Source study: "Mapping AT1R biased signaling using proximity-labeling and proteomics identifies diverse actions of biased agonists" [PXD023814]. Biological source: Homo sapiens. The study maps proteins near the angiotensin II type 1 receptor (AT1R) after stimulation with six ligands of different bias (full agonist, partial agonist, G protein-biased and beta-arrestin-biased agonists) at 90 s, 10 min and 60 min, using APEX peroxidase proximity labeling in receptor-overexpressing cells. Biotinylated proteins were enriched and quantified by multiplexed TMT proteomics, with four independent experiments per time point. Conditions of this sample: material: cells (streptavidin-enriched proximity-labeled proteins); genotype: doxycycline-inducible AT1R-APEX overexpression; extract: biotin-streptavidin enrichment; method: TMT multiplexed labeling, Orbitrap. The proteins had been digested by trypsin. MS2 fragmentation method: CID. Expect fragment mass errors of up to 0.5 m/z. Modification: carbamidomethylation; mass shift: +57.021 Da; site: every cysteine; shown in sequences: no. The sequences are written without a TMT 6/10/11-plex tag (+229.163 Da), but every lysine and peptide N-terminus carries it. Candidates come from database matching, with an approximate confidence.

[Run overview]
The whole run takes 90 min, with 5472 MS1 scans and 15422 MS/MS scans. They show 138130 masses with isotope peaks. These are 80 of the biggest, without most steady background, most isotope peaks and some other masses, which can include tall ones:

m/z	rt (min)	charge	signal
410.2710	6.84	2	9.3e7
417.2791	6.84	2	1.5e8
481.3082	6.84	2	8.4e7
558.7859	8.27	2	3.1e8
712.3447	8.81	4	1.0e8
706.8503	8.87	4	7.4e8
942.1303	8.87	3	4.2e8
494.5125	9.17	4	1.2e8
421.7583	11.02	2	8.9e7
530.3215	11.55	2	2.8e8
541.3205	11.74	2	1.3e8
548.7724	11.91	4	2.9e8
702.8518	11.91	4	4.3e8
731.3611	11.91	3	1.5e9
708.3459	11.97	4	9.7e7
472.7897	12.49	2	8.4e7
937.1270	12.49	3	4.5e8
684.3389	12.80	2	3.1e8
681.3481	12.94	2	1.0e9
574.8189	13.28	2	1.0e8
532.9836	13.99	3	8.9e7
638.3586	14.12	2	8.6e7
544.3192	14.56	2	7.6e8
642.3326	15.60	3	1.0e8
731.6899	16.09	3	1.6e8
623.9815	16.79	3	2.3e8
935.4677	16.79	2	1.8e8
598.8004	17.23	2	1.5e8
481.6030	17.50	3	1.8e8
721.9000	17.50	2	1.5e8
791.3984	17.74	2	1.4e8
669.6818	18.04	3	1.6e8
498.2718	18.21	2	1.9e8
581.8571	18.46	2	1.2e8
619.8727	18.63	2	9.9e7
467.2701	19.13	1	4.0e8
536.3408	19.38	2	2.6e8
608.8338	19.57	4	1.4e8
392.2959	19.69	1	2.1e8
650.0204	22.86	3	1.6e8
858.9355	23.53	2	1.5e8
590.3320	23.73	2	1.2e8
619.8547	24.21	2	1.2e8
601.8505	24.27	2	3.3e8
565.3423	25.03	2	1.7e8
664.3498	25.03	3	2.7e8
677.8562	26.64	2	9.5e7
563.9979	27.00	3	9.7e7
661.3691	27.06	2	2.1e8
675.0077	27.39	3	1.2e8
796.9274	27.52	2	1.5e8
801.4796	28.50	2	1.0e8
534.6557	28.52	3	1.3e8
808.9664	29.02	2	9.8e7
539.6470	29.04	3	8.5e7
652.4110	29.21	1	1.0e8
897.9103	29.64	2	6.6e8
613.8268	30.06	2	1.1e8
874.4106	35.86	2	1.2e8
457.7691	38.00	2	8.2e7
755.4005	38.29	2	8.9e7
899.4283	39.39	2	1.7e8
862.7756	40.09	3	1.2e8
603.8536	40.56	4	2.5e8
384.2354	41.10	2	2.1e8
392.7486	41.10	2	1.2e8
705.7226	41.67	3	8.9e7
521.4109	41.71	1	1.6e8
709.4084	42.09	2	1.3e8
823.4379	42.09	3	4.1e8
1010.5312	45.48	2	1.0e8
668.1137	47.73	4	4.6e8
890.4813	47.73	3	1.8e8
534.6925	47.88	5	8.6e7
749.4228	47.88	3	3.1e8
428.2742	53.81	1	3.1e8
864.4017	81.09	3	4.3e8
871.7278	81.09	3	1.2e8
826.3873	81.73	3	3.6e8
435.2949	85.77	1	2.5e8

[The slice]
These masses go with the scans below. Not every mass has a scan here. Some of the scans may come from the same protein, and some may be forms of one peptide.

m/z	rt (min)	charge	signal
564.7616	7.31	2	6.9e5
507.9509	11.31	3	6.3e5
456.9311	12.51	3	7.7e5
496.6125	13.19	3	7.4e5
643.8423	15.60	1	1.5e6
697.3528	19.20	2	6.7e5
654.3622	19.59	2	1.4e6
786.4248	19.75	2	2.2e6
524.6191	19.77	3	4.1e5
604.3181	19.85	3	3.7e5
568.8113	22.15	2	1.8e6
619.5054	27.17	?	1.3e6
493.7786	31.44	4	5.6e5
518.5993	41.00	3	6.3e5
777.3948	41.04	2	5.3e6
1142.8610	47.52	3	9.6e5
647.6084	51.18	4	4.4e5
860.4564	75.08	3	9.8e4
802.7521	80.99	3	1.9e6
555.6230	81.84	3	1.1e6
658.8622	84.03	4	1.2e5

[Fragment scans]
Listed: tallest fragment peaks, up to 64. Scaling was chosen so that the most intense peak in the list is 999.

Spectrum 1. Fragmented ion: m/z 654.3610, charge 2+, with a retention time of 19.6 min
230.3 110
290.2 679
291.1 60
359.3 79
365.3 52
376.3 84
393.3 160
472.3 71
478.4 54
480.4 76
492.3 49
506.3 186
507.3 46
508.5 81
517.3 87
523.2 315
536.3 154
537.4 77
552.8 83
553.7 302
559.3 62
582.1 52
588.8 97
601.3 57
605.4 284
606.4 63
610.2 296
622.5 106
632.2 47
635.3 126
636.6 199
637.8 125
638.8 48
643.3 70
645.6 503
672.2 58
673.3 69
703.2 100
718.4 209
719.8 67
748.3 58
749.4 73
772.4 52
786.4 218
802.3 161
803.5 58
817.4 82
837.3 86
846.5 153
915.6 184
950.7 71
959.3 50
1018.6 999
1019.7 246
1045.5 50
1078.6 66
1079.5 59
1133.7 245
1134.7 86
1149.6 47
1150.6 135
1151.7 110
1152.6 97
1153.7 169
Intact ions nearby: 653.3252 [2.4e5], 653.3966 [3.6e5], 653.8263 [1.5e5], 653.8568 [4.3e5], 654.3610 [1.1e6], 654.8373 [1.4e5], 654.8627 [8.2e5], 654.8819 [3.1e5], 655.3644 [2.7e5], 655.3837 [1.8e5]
Peak annotations: 290.2: y2 +DR, 703.2: y6, 802.3: y7 +V, 915.6: y8 +L, 393.3: b1 +Y, 506.3: b2 +L, 605.4: b3 +V, 718.4: b4 +I, 846.5: b5 +Q, 1018.6: b7 +GD, 1133.7: b8 +D, 365.3: a1, 478.4: a2, 645.6: precursor-H2O++, 507.3: b2 M+1, 606.4: b3 M+1, 803.5: y7 M+1, 1019.7: b7 M+1, 1134.7: b8 M+1
Best candidate: YLVIQGDDR (secure)
Source protein: Receptor tyrosine-protein kinase erbB-4 (ERBB4, Q15303)

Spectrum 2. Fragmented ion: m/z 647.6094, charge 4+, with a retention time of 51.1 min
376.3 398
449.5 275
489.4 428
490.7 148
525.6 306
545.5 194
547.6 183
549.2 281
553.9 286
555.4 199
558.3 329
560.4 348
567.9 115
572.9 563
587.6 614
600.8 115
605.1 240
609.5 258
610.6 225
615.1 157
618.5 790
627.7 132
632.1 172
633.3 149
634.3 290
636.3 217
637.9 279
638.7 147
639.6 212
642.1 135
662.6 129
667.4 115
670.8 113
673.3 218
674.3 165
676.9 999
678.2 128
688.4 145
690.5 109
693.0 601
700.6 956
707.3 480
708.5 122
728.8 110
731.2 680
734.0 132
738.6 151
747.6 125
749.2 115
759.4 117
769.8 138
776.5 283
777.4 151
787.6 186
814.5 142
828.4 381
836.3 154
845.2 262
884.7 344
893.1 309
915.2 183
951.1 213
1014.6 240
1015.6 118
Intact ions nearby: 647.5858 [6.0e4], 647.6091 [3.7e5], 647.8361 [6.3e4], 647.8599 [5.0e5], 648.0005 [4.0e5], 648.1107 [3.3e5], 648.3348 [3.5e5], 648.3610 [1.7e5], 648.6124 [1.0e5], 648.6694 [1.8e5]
Peak annotations: no ion series assigned
Best candidate: unknown

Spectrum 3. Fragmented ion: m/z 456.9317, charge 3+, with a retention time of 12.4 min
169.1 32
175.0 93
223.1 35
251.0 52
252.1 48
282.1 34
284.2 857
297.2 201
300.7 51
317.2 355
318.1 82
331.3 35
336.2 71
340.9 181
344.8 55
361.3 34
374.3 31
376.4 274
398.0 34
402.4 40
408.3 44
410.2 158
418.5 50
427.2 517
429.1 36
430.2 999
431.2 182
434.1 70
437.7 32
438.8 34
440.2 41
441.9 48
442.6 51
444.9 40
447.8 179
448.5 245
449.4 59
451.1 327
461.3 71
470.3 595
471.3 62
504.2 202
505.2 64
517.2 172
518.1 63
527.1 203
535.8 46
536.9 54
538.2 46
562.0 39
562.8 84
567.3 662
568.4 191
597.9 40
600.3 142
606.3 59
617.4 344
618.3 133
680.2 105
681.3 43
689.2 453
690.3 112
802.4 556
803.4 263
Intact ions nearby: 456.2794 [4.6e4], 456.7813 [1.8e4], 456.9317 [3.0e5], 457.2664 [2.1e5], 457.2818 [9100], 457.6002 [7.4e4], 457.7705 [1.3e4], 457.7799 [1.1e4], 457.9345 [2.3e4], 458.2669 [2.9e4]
Peak annotations: 175.0: y1 +R, 317.2: y3 +AA, 430.2: y4 +L, 567.3: y5 +H, 284.2: y5++, 680.2: y6 +L, 340.9: y6++, 376.4: y7++ +A, 427.2: y8++ +T, 517.2: b3 +TGE, 689.2: b5 +TA, 802.4: b6 +L, 470.3: b7++ +H, 527.1: b8++ +L, 562.8: b9++ +A, 597.9: b10++ +A, 600.3: b4-H2O, 451.1: precursor-H2O+++, 431.2: y4 M+1, 518.1: b3 M+1, 568.4: y5 M+1, 681.3: y6 M+1, 690.3: b5 M+1, 803.4: b6 M+1
Best candidate: TGETALHLAAR (secure)
Source protein: Neurogenic locus notch homolog protein 1 (NOTCH1, P46531) (or a close relative)

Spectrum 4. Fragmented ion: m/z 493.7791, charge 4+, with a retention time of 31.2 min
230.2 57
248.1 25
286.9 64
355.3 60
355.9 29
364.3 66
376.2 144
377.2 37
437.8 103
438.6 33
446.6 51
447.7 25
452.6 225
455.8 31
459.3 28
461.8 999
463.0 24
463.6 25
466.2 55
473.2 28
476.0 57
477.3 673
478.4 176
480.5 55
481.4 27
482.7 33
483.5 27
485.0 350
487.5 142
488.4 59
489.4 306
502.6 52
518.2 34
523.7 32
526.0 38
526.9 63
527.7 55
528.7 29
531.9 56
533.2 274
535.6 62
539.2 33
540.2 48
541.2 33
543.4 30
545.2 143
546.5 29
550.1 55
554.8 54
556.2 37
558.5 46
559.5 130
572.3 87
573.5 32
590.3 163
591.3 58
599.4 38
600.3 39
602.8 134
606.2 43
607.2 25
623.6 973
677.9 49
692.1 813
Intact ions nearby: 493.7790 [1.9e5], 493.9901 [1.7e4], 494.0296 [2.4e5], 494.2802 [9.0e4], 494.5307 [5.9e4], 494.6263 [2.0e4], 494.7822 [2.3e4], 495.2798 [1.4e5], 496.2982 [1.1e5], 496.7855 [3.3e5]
Peak annotations: 376.2: y1 +K, 477.3: y2 +T, 590.3: y3 +L, 485.0: y6++ +LEH, 437.8: b5++, 623.6: b8++ +ELE, 692.1: b9++ +H, 461.8: b9+++, 572.3: y3-H2O, 533.2: b2 or b11+++, 489.4: precursor-H2O++++, 478.4: y2 M+1, 573.5: y3-H2O M+1, 591.3: y3 M+1
Best candidate: FRPEDELEHLTK (secure)
Source protein: Lipoma-preferred partner (LPP, Q93052)

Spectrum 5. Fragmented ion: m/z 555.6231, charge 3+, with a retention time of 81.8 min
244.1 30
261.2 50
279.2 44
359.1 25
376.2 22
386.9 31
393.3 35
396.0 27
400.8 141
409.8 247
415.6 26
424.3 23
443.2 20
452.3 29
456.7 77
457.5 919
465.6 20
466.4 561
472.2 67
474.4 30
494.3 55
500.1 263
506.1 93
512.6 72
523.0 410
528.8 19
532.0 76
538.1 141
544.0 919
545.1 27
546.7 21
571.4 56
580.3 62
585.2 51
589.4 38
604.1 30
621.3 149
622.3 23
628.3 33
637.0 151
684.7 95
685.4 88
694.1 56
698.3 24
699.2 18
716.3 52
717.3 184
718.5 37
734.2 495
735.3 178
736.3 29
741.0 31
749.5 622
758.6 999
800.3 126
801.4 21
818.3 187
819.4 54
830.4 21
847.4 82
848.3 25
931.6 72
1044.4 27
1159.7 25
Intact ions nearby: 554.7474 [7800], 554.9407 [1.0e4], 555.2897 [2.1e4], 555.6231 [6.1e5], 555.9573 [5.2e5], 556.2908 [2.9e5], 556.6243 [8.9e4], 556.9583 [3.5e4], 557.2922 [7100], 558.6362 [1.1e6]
Peak annotations: 279.2: y2 +EM, 506.1: y4 +LN, 621.3: y5 +D, 734.2: y6 +L, 847.4: y7 +L, 589.4: b3 +MLD, 717.3: b4 +Q, 818.3: b5 +T, 409.8: b5++, 931.6: b6 +L, 466.4: b6++, 1044.4: b7 +L, 523.0: b7++, 1159.7: b8 +D, 580.3: b8++, 637.0: b9++ +L, 758.6: b11++ +NE, 604.1: y5-NH3, 830.4: y7-NH3, 800.3: b5-H2O, 457.5: b6-H2O++, 684.7: b10-H2O++, 749.5: b11-H2O++, 622.3: y5 M+1, 718.5: b4 M+1, 735.3: y6 M+1, 819.4: b5 M+1, 848.3: y7 M+1
Best candidate: MLDQTLLDLNEM (secure)
Source protein: Isoform 2 of Tropomyosin alpha-3 chain (TPM3, P06753-2)

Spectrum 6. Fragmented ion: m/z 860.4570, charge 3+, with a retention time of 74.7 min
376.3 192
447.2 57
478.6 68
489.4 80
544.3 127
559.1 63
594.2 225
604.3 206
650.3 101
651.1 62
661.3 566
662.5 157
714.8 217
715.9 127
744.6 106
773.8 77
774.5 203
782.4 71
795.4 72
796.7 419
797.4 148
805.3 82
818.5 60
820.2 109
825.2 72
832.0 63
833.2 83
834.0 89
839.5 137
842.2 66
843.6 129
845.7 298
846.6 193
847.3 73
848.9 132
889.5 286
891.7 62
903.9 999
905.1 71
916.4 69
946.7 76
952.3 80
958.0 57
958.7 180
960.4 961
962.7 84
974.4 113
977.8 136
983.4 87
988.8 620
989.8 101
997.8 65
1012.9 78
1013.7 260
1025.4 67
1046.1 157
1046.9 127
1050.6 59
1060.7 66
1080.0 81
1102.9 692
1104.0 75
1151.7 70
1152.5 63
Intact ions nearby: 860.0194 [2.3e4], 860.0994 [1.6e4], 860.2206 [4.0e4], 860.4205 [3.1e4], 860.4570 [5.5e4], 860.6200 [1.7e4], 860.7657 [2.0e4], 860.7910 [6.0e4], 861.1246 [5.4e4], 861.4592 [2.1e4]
Peak annotations: 376.3: y1 +K, 489.4: y2 +L, 604.3: y3 +D, 661.3: y4 +G, 774.5: y5 +L, 889.5: y6 +D, 1151.7: y8 +YV, 962.7: y14++, 544.3: b7++, 650.3: b9++ +VL, 714.8: b10++ +E, 796.7: b11++ +Y, 903.9: b13++ +VD, 960.4: b14++ +L, 1046.1: b16++ +GD, 1102.9: b17++ +L, 988.8: b15++ or y7, 662.5: y4 M+1, 1152.5: y8 M+1
Best candidate: EAEPHYMVLEYVDLGDLK (secure)
Source protein: Inactive tyrosine-protein kinase 7 (PTK7, Q13308)

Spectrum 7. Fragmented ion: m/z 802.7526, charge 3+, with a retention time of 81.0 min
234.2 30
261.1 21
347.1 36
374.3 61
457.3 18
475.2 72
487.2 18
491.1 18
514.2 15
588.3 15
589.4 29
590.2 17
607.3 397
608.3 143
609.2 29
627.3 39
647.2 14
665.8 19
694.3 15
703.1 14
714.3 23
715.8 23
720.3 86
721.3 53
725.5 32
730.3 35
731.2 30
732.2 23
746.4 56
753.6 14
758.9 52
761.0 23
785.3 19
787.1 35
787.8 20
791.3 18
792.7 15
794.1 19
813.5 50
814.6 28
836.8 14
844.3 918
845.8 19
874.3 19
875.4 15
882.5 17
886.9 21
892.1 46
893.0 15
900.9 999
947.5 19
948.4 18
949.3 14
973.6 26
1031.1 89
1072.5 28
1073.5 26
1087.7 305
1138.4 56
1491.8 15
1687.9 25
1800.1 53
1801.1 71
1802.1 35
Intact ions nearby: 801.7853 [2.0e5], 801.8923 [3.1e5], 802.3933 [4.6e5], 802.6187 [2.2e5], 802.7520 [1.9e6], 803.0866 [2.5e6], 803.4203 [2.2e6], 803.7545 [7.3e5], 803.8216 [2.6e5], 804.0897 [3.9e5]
Peak annotations: 234.2: y2 +TN, 347.1: y3 +I, 607.3: y5 +PY, 720.3: y6 +I, 627.3: b4, 714.3: b5 +S, 813.5: b6 +V, 973.6: b7 +C, 1072.5: b8 +V, 730.3: b11++ +EEE, 844.3: b13++ +NI, 1800.1: b14 +I, 900.9: b14++, 589.4: y5-H2O, 608.3: y5 M+1, 814.6: b6 M+1, 1801.1: b14 M+1
Best candidate: GQVLSVCVEEENIIPYITN (probable)
Source protein: Clathrin heavy chain 1 (CLTC, Q00610)

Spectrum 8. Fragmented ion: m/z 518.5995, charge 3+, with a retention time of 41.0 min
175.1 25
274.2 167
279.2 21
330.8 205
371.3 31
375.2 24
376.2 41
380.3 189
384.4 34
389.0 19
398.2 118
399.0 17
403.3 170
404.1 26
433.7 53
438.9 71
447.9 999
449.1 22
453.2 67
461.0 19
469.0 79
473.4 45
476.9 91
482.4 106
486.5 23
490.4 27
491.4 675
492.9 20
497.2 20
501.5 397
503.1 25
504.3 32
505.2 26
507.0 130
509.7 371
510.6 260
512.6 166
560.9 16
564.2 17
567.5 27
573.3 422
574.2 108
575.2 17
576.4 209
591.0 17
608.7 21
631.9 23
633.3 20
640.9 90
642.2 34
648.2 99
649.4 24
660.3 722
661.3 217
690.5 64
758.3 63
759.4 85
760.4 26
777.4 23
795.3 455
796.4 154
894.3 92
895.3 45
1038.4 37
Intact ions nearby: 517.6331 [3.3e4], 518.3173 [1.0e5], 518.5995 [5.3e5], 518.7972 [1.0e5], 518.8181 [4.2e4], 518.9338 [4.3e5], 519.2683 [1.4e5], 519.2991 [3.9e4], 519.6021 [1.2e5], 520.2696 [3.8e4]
Peak annotations: 175.1: y1 +R, 274.2: y2 +V, 403.3: y3 +E, 573.3: y5 +GL, 660.3: y6 +S, 330.8: y6++, 759.4: y7 +V, 380.3: y7++, 648.2: b4, 795.3: b5 +F, 398.2: b5++, 894.3: b6 +V, 447.9: b6++, 491.4: b7++ +S, 1038.4: b8 +G, 576.4: b9++ +L, 640.9: b10++ +E, 690.5: b11++ +V, 631.9: b10-H2O++, 482.4: y9++ or b7-H2O++, 512.6: precursor-H2O+++, 404.1: y3 M+1, 574.2: y5 M+1, 649.4: b4 M+1, 661.3: y6 M+1, 760.4: y7 M+1, 796.4: b5 M+1, 895.3: b6 M+1
Best candidate: DMDGFVSGLEVR (secure)
Source protein: Epidermal growth factor receptor substrate 15 (EPS15, P42566)

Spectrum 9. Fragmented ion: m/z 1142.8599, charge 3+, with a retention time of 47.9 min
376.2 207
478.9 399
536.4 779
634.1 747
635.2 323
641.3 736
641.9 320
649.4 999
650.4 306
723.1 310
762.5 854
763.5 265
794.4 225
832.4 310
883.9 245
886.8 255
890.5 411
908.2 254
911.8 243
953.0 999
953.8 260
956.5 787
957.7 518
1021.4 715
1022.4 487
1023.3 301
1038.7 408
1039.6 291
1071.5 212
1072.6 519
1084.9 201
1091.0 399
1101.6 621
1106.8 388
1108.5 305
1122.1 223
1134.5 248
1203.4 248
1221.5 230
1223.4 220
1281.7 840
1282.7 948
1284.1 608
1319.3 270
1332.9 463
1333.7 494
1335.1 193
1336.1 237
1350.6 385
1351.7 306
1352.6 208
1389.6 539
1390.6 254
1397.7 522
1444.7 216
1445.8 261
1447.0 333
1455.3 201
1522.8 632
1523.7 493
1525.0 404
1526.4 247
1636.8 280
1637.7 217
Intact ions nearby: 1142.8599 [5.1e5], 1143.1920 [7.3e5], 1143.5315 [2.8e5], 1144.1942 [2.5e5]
Peak annotations: 376.2: y1 +K, 536.4: y2 +C, 649.4: y3 +L, 762.5: y4 +I, 956.5: y6 +GH, 478.9: y6++, 1071.5: y7 +D, 1281.7: y9 +PL, 1444.7: y10 +Y, 723.1: y10++, 953.0: y14++, 1038.7: y16++ +GD, 634.1: b3 +CED, 794.4: b4 +C, 908.2: b6 +GG, 1021.4: b7 +L, 1134.5: b8 +L, 1221.5: b9 +S, 1350.6: b10 +E, 911.8: b15++, 1122.1: b18++ +CYP, 1332.9: b22++, 1389.6: b23++ +I, 1526.4: b25++ +LC, 1445.8: y24-H2O++, 1203.4: y19++ or b9-H2O, 635.2: b3 M+1, 650.4: y3 M+1, 763.5: y4 M+1, 957.7: y6 M+1, 1022.4: b7 M+1, 1351.7: b10 M+1
Best candidate: CEDCGGLLSEGDN(+0.98)QGCYPLDGHILCK (favoured) / CEDCGGLLSEGDNQ(+0.98)GCYPLDGHILCK (outside chance) / CEDCGGLLSEGDNQGCYPLDGHILCK at M+1 (outside chance)
Source protein: Lipoma-preferred partner (LPP, Q93052)

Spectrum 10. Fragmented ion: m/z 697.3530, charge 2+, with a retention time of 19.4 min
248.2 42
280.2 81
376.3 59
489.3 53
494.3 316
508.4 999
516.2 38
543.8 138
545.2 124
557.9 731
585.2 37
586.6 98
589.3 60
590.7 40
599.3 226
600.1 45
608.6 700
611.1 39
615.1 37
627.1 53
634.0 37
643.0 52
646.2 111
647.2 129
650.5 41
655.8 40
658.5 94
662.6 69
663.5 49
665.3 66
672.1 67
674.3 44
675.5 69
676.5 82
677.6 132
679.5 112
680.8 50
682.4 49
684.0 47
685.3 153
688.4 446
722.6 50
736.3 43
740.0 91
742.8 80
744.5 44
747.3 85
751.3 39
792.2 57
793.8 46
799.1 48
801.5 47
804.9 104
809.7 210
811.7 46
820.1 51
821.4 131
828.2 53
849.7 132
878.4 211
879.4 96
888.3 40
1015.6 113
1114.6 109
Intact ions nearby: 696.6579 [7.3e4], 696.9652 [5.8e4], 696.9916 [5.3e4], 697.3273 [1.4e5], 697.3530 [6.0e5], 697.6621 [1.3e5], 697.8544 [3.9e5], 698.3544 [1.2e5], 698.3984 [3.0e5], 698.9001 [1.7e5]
Peak annotations: 280.2: y2 +TC, 516.2: y4 +HV, 736.3: y6 +YG, 545.2: b3 +TVD, 658.5: b4 +I, 821.4: b5 +Y, 878.4: b6 +G, 1015.6: b7 +H, 508.4: b7++, 1114.6: b8 +V, 557.9: b8++, 608.6: b9++ +T, 688.4: precursor-H2O++, 879.4: b6 M+1
Best candidate: TVDIYGHVTC (secure)
Source protein: Receptor-type tyrosine-protein phosphatase F (PTPRF, P10586)

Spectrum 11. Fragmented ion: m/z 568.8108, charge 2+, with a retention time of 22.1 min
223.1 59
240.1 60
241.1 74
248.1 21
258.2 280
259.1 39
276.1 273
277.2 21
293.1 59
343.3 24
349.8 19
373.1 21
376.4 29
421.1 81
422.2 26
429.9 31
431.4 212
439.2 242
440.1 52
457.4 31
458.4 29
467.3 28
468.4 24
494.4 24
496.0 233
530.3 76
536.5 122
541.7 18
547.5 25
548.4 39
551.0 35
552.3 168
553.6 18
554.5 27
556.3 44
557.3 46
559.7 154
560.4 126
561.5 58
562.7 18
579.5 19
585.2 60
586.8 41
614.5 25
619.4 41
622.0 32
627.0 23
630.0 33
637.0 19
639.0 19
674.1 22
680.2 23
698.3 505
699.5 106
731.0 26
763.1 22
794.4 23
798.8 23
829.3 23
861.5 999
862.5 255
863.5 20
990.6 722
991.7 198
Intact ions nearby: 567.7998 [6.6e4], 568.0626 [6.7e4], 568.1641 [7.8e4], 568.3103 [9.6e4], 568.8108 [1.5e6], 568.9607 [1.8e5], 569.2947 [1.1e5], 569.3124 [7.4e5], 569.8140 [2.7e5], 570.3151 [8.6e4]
Peak annotations: 276.1: y2 +EQ, 439.2: y3 +Y, 552.3: y4 +L, 794.4: y6 +NQ, 343.3: b1 +I, 457.4: b2 +N, 585.2: b3 +Q, 698.3: b4 +L, 861.5: b5 +Y, 990.6: b6 +E, 258.2: y2-H2O, 421.1: y3-H2O, 557.3: a3, 559.7: precursor-H2O++, 440.1: y3 M+1, 699.5: b4 M+1, 862.5: b5 M+1, 991.7: b6 M+1
Best candidate: INQLYEQ (secure)
Source protein: Fermitin family homolog 2 (FERMT2, Q96AC1) (or a close relative)

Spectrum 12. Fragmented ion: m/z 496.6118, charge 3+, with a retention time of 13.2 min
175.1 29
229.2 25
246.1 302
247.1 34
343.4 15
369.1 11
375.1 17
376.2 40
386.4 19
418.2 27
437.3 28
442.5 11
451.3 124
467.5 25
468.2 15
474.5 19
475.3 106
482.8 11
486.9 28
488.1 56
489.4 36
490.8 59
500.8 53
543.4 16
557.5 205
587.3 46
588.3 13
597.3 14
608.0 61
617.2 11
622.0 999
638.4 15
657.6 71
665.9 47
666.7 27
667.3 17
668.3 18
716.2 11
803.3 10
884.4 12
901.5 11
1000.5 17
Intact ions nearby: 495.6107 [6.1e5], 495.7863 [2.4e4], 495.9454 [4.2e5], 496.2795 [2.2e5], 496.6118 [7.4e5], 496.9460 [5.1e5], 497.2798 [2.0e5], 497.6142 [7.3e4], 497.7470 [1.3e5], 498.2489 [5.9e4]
Peak annotations: 175.1: y1 +R, 246.1: y2 +A, 488.1: y4 +LE, 587.3: y5 +V, 451.3: b6++, 500.8: b7++ +V, 557.5: b8++ +L, 622.0: b9++ +E, 657.6: b10++ +A, 229.2: y2-NH3, 490.8: precursor-H2O+++, 588.3: y5 M+1
Best candidate: RPMASEVLEAR (secure)
Source protein: Phosphatidylinositol 4-phosphate 5-kinase type-1 alpha (PIP5K1A, Q99755)

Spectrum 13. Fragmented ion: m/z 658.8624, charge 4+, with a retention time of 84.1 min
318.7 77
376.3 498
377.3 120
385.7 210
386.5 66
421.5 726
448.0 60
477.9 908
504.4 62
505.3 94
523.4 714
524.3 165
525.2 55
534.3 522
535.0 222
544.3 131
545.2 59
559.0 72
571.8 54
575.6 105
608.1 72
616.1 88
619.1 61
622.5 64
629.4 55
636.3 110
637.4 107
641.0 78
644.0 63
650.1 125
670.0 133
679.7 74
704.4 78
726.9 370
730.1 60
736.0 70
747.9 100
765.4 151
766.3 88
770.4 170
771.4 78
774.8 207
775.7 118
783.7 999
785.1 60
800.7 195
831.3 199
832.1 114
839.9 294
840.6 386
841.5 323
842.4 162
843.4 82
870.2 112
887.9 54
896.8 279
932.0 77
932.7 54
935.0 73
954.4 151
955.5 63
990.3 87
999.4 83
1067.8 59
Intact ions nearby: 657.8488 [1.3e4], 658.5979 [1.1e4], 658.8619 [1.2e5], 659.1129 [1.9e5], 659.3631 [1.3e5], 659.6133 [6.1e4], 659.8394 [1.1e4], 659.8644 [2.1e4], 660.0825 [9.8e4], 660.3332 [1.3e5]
Peak annotations: 376.3: y1 +K, 523.4: y2 +M(+15.99), 636.3: y3 +L, 318.7: y3++, 765.4: y4 +E, 504.4: y6++ +LE, 783.7: y11++, 839.9: y12++ +L, 896.8: y13++ +L, 932.0: y14++ +A, 544.3: b3 +NEA, 770.4: b5 +LI, 421.5: b6++ +A, 954.4: b7 +L, 477.9: b7++, 1067.8: b8 +L, 534.3: b8++, 870.2: b14++, 505.3: y2-H2O, 629.4: a4, 377.3: y1 M+1, 524.3: y2 M+1, 545.2: b3 M+1, 766.3: y4 M+1, 771.4: b5 M+1, 955.5: b7 M+1
Best candidate: NEALIALLNEGEELEELM(+15.99)K (secure)
Source protein: Plastin-1 (PLS1, Q14651)

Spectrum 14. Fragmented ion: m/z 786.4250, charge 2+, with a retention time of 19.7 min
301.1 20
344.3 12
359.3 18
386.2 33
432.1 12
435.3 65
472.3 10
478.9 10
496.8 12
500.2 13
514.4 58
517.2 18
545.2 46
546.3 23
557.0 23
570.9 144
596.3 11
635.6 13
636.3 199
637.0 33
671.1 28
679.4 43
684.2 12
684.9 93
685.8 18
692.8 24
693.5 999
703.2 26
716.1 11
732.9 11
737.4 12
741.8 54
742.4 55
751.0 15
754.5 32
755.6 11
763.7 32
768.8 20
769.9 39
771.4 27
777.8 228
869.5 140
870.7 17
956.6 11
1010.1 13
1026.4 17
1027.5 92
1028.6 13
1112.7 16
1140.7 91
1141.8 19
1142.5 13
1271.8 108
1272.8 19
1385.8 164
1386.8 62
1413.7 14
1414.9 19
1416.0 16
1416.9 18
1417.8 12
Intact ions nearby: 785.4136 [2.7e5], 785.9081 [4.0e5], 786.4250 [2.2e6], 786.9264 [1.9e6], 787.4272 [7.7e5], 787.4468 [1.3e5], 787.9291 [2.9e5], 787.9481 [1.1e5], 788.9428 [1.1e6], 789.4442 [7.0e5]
Peak annotations: 301.1: y3 +NPA, 545.2: y5 +IM, 386.2: b1 +R, 754.5: b5, 869.5: b6 +D, 435.3: b6++, 1027.5: b8 +SA, 514.4: b8++, 1140.7: b9 +I, 570.9: b9++, 1271.8: b10 +M, 636.3: b10++, 1385.8: b11 +N, 693.5: b11++, 777.8: precursor-H2O++, 755.6: b5 M+1, 870.7: b6 M+1, 1028.6: b8 M+1, 1141.8: b9 M+1, 1272.8: b10 M+1, 1386.8: b11 M+1
Best candidate: RPISADSAIMNPA (secure)
Source protein: Clathrin heavy chain 1 (CLTC, Q00610)

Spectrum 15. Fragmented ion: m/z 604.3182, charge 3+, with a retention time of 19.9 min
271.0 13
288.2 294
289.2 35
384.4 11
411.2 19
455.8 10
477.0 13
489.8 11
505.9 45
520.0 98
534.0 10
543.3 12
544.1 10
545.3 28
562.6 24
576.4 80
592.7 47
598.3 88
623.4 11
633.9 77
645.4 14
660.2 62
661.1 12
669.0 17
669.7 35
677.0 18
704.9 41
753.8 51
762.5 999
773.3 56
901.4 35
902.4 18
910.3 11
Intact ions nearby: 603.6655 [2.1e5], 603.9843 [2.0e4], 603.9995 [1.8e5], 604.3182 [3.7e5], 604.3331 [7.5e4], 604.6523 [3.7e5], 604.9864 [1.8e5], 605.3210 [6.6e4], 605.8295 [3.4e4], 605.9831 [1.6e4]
Peak annotations: 288.2: y2 +LR, 545.3: y5 +AAD, 660.2: y6 +D, 901.4: b5, 576.4: b7++ +HL, 633.9: b8++ +D, 669.7: b9++ +A, 704.9: b10++ +A, 762.5: b11++ +D, 520.0: y9++ or b6++, 598.3: precursor-H2O+++, 661.1: y6 M+1, 902.4: b5 M+1
Best candidate: QWTQQHLDAADLR (secure)
Source protein: Neurogenic locus notch homolog protein 1 (NOTCH1, P46531)

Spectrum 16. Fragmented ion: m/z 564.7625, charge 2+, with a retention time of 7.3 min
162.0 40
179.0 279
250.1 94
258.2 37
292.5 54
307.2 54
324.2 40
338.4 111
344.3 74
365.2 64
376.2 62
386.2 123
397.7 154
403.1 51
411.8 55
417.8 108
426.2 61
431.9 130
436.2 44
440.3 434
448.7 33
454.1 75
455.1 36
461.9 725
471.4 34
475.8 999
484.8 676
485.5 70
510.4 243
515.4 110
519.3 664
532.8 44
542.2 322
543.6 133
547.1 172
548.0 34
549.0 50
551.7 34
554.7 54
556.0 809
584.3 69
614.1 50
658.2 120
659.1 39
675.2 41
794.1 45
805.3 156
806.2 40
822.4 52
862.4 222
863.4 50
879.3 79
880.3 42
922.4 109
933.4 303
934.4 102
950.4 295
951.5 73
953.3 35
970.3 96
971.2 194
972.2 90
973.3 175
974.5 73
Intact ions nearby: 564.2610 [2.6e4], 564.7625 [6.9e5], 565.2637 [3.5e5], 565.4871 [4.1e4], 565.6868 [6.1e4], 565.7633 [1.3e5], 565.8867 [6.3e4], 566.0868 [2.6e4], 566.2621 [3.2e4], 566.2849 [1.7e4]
Peak annotations: 179.0: y1 +C, 250.1: y2 +A, 307.2: y3 +G, 454.1: y4 +F, 614.1: y5 +C, 386.2: b1 +R, 515.4: b2 +E, 675.2: b3 +C, 822.4: b4 +F, 879.3: b5 +G, 440.3: b5++, 950.4: b6 +A, 475.8: b6++, 436.2: y4-H2O, 658.2: b3-NH3, 805.3: b4-NH3, 862.4: b5-NH3, 933.4: b6-NH3, 556.0: precursor-H2O++, 659.1: b3-NH3 M+1, 806.2: b4-NH3 M+1, 863.4: b5-NH3 M+1, 880.3: b5 M+1, 934.4: b6-NH3 M+1, 951.5: b6 M+1
Best candidate: RECFGAC (secure)
Source protein: Clathrin heavy chain 1 (CLTC, Q00610)

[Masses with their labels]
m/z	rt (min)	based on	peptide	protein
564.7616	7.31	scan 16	RECFGAC	CLTC
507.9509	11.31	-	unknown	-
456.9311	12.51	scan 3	TGETALHLAAR	NOTCH1 (or a close relative)
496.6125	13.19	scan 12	RPMASEVLEAR	PIP5K1A
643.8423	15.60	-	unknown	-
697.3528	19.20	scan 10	TVDIYGHVTC	PTPRF
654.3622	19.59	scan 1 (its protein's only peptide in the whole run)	YLVIQGDDR	ERBB4 (rests on one peptide)
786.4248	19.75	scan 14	RPISADSAIMNPA	CLTC
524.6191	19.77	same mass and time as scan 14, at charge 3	RPISADSAIMNPA	CLTC
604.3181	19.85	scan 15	QWTQQHLDAADLR	NOTCH1
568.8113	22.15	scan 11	INQLYEQ	FERMT2 (or a close relative)
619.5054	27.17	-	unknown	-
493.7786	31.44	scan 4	FRPEDELEHLTK	LPP
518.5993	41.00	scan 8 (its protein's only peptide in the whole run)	DMDGFVSGLEVR	EPS15 (rests on one peptide)
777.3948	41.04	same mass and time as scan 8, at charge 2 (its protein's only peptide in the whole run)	DMDGFVSGLEVR	EPS15 (rests on one peptide)
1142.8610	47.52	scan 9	CEDCGGLLSEGDN(+0.98)QGCYPLDGHILCK (modification uncertain)	LPP
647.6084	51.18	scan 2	unknown	-
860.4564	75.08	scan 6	EAEPHYMVLEYVDLGDLK	PTK7
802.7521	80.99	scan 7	GQVLSVCVEEENIIPYITN	CLTC
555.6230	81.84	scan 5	MLDQTLLDLNEM	TPM3
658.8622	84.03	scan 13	NEALIALLNEGEELEELM(+15.99)K	PLS1

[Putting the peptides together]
- Scans 3 and 15: 2 peptides of Neurogenic locus notch homolog protein 1 (NOTCH1, P46531). These scans cover residues 1842-1854 and 1927-1937 of its 2555 residues. 1 of the peptides could also come from a close relative.
- Scans 4 and 9: 2 peptides of Lipoma-preferred partner (LPP, Q93052). These scans cover residues 387-398 and 569-594 of its 612 residues.
- Scans 7, 14 and 16: 3 peptides of Clathrin heavy chain 1 (CLTC, Q00610). These scans cover residues 64-76, 322-340 and 1563-1569 of its 1675 residues.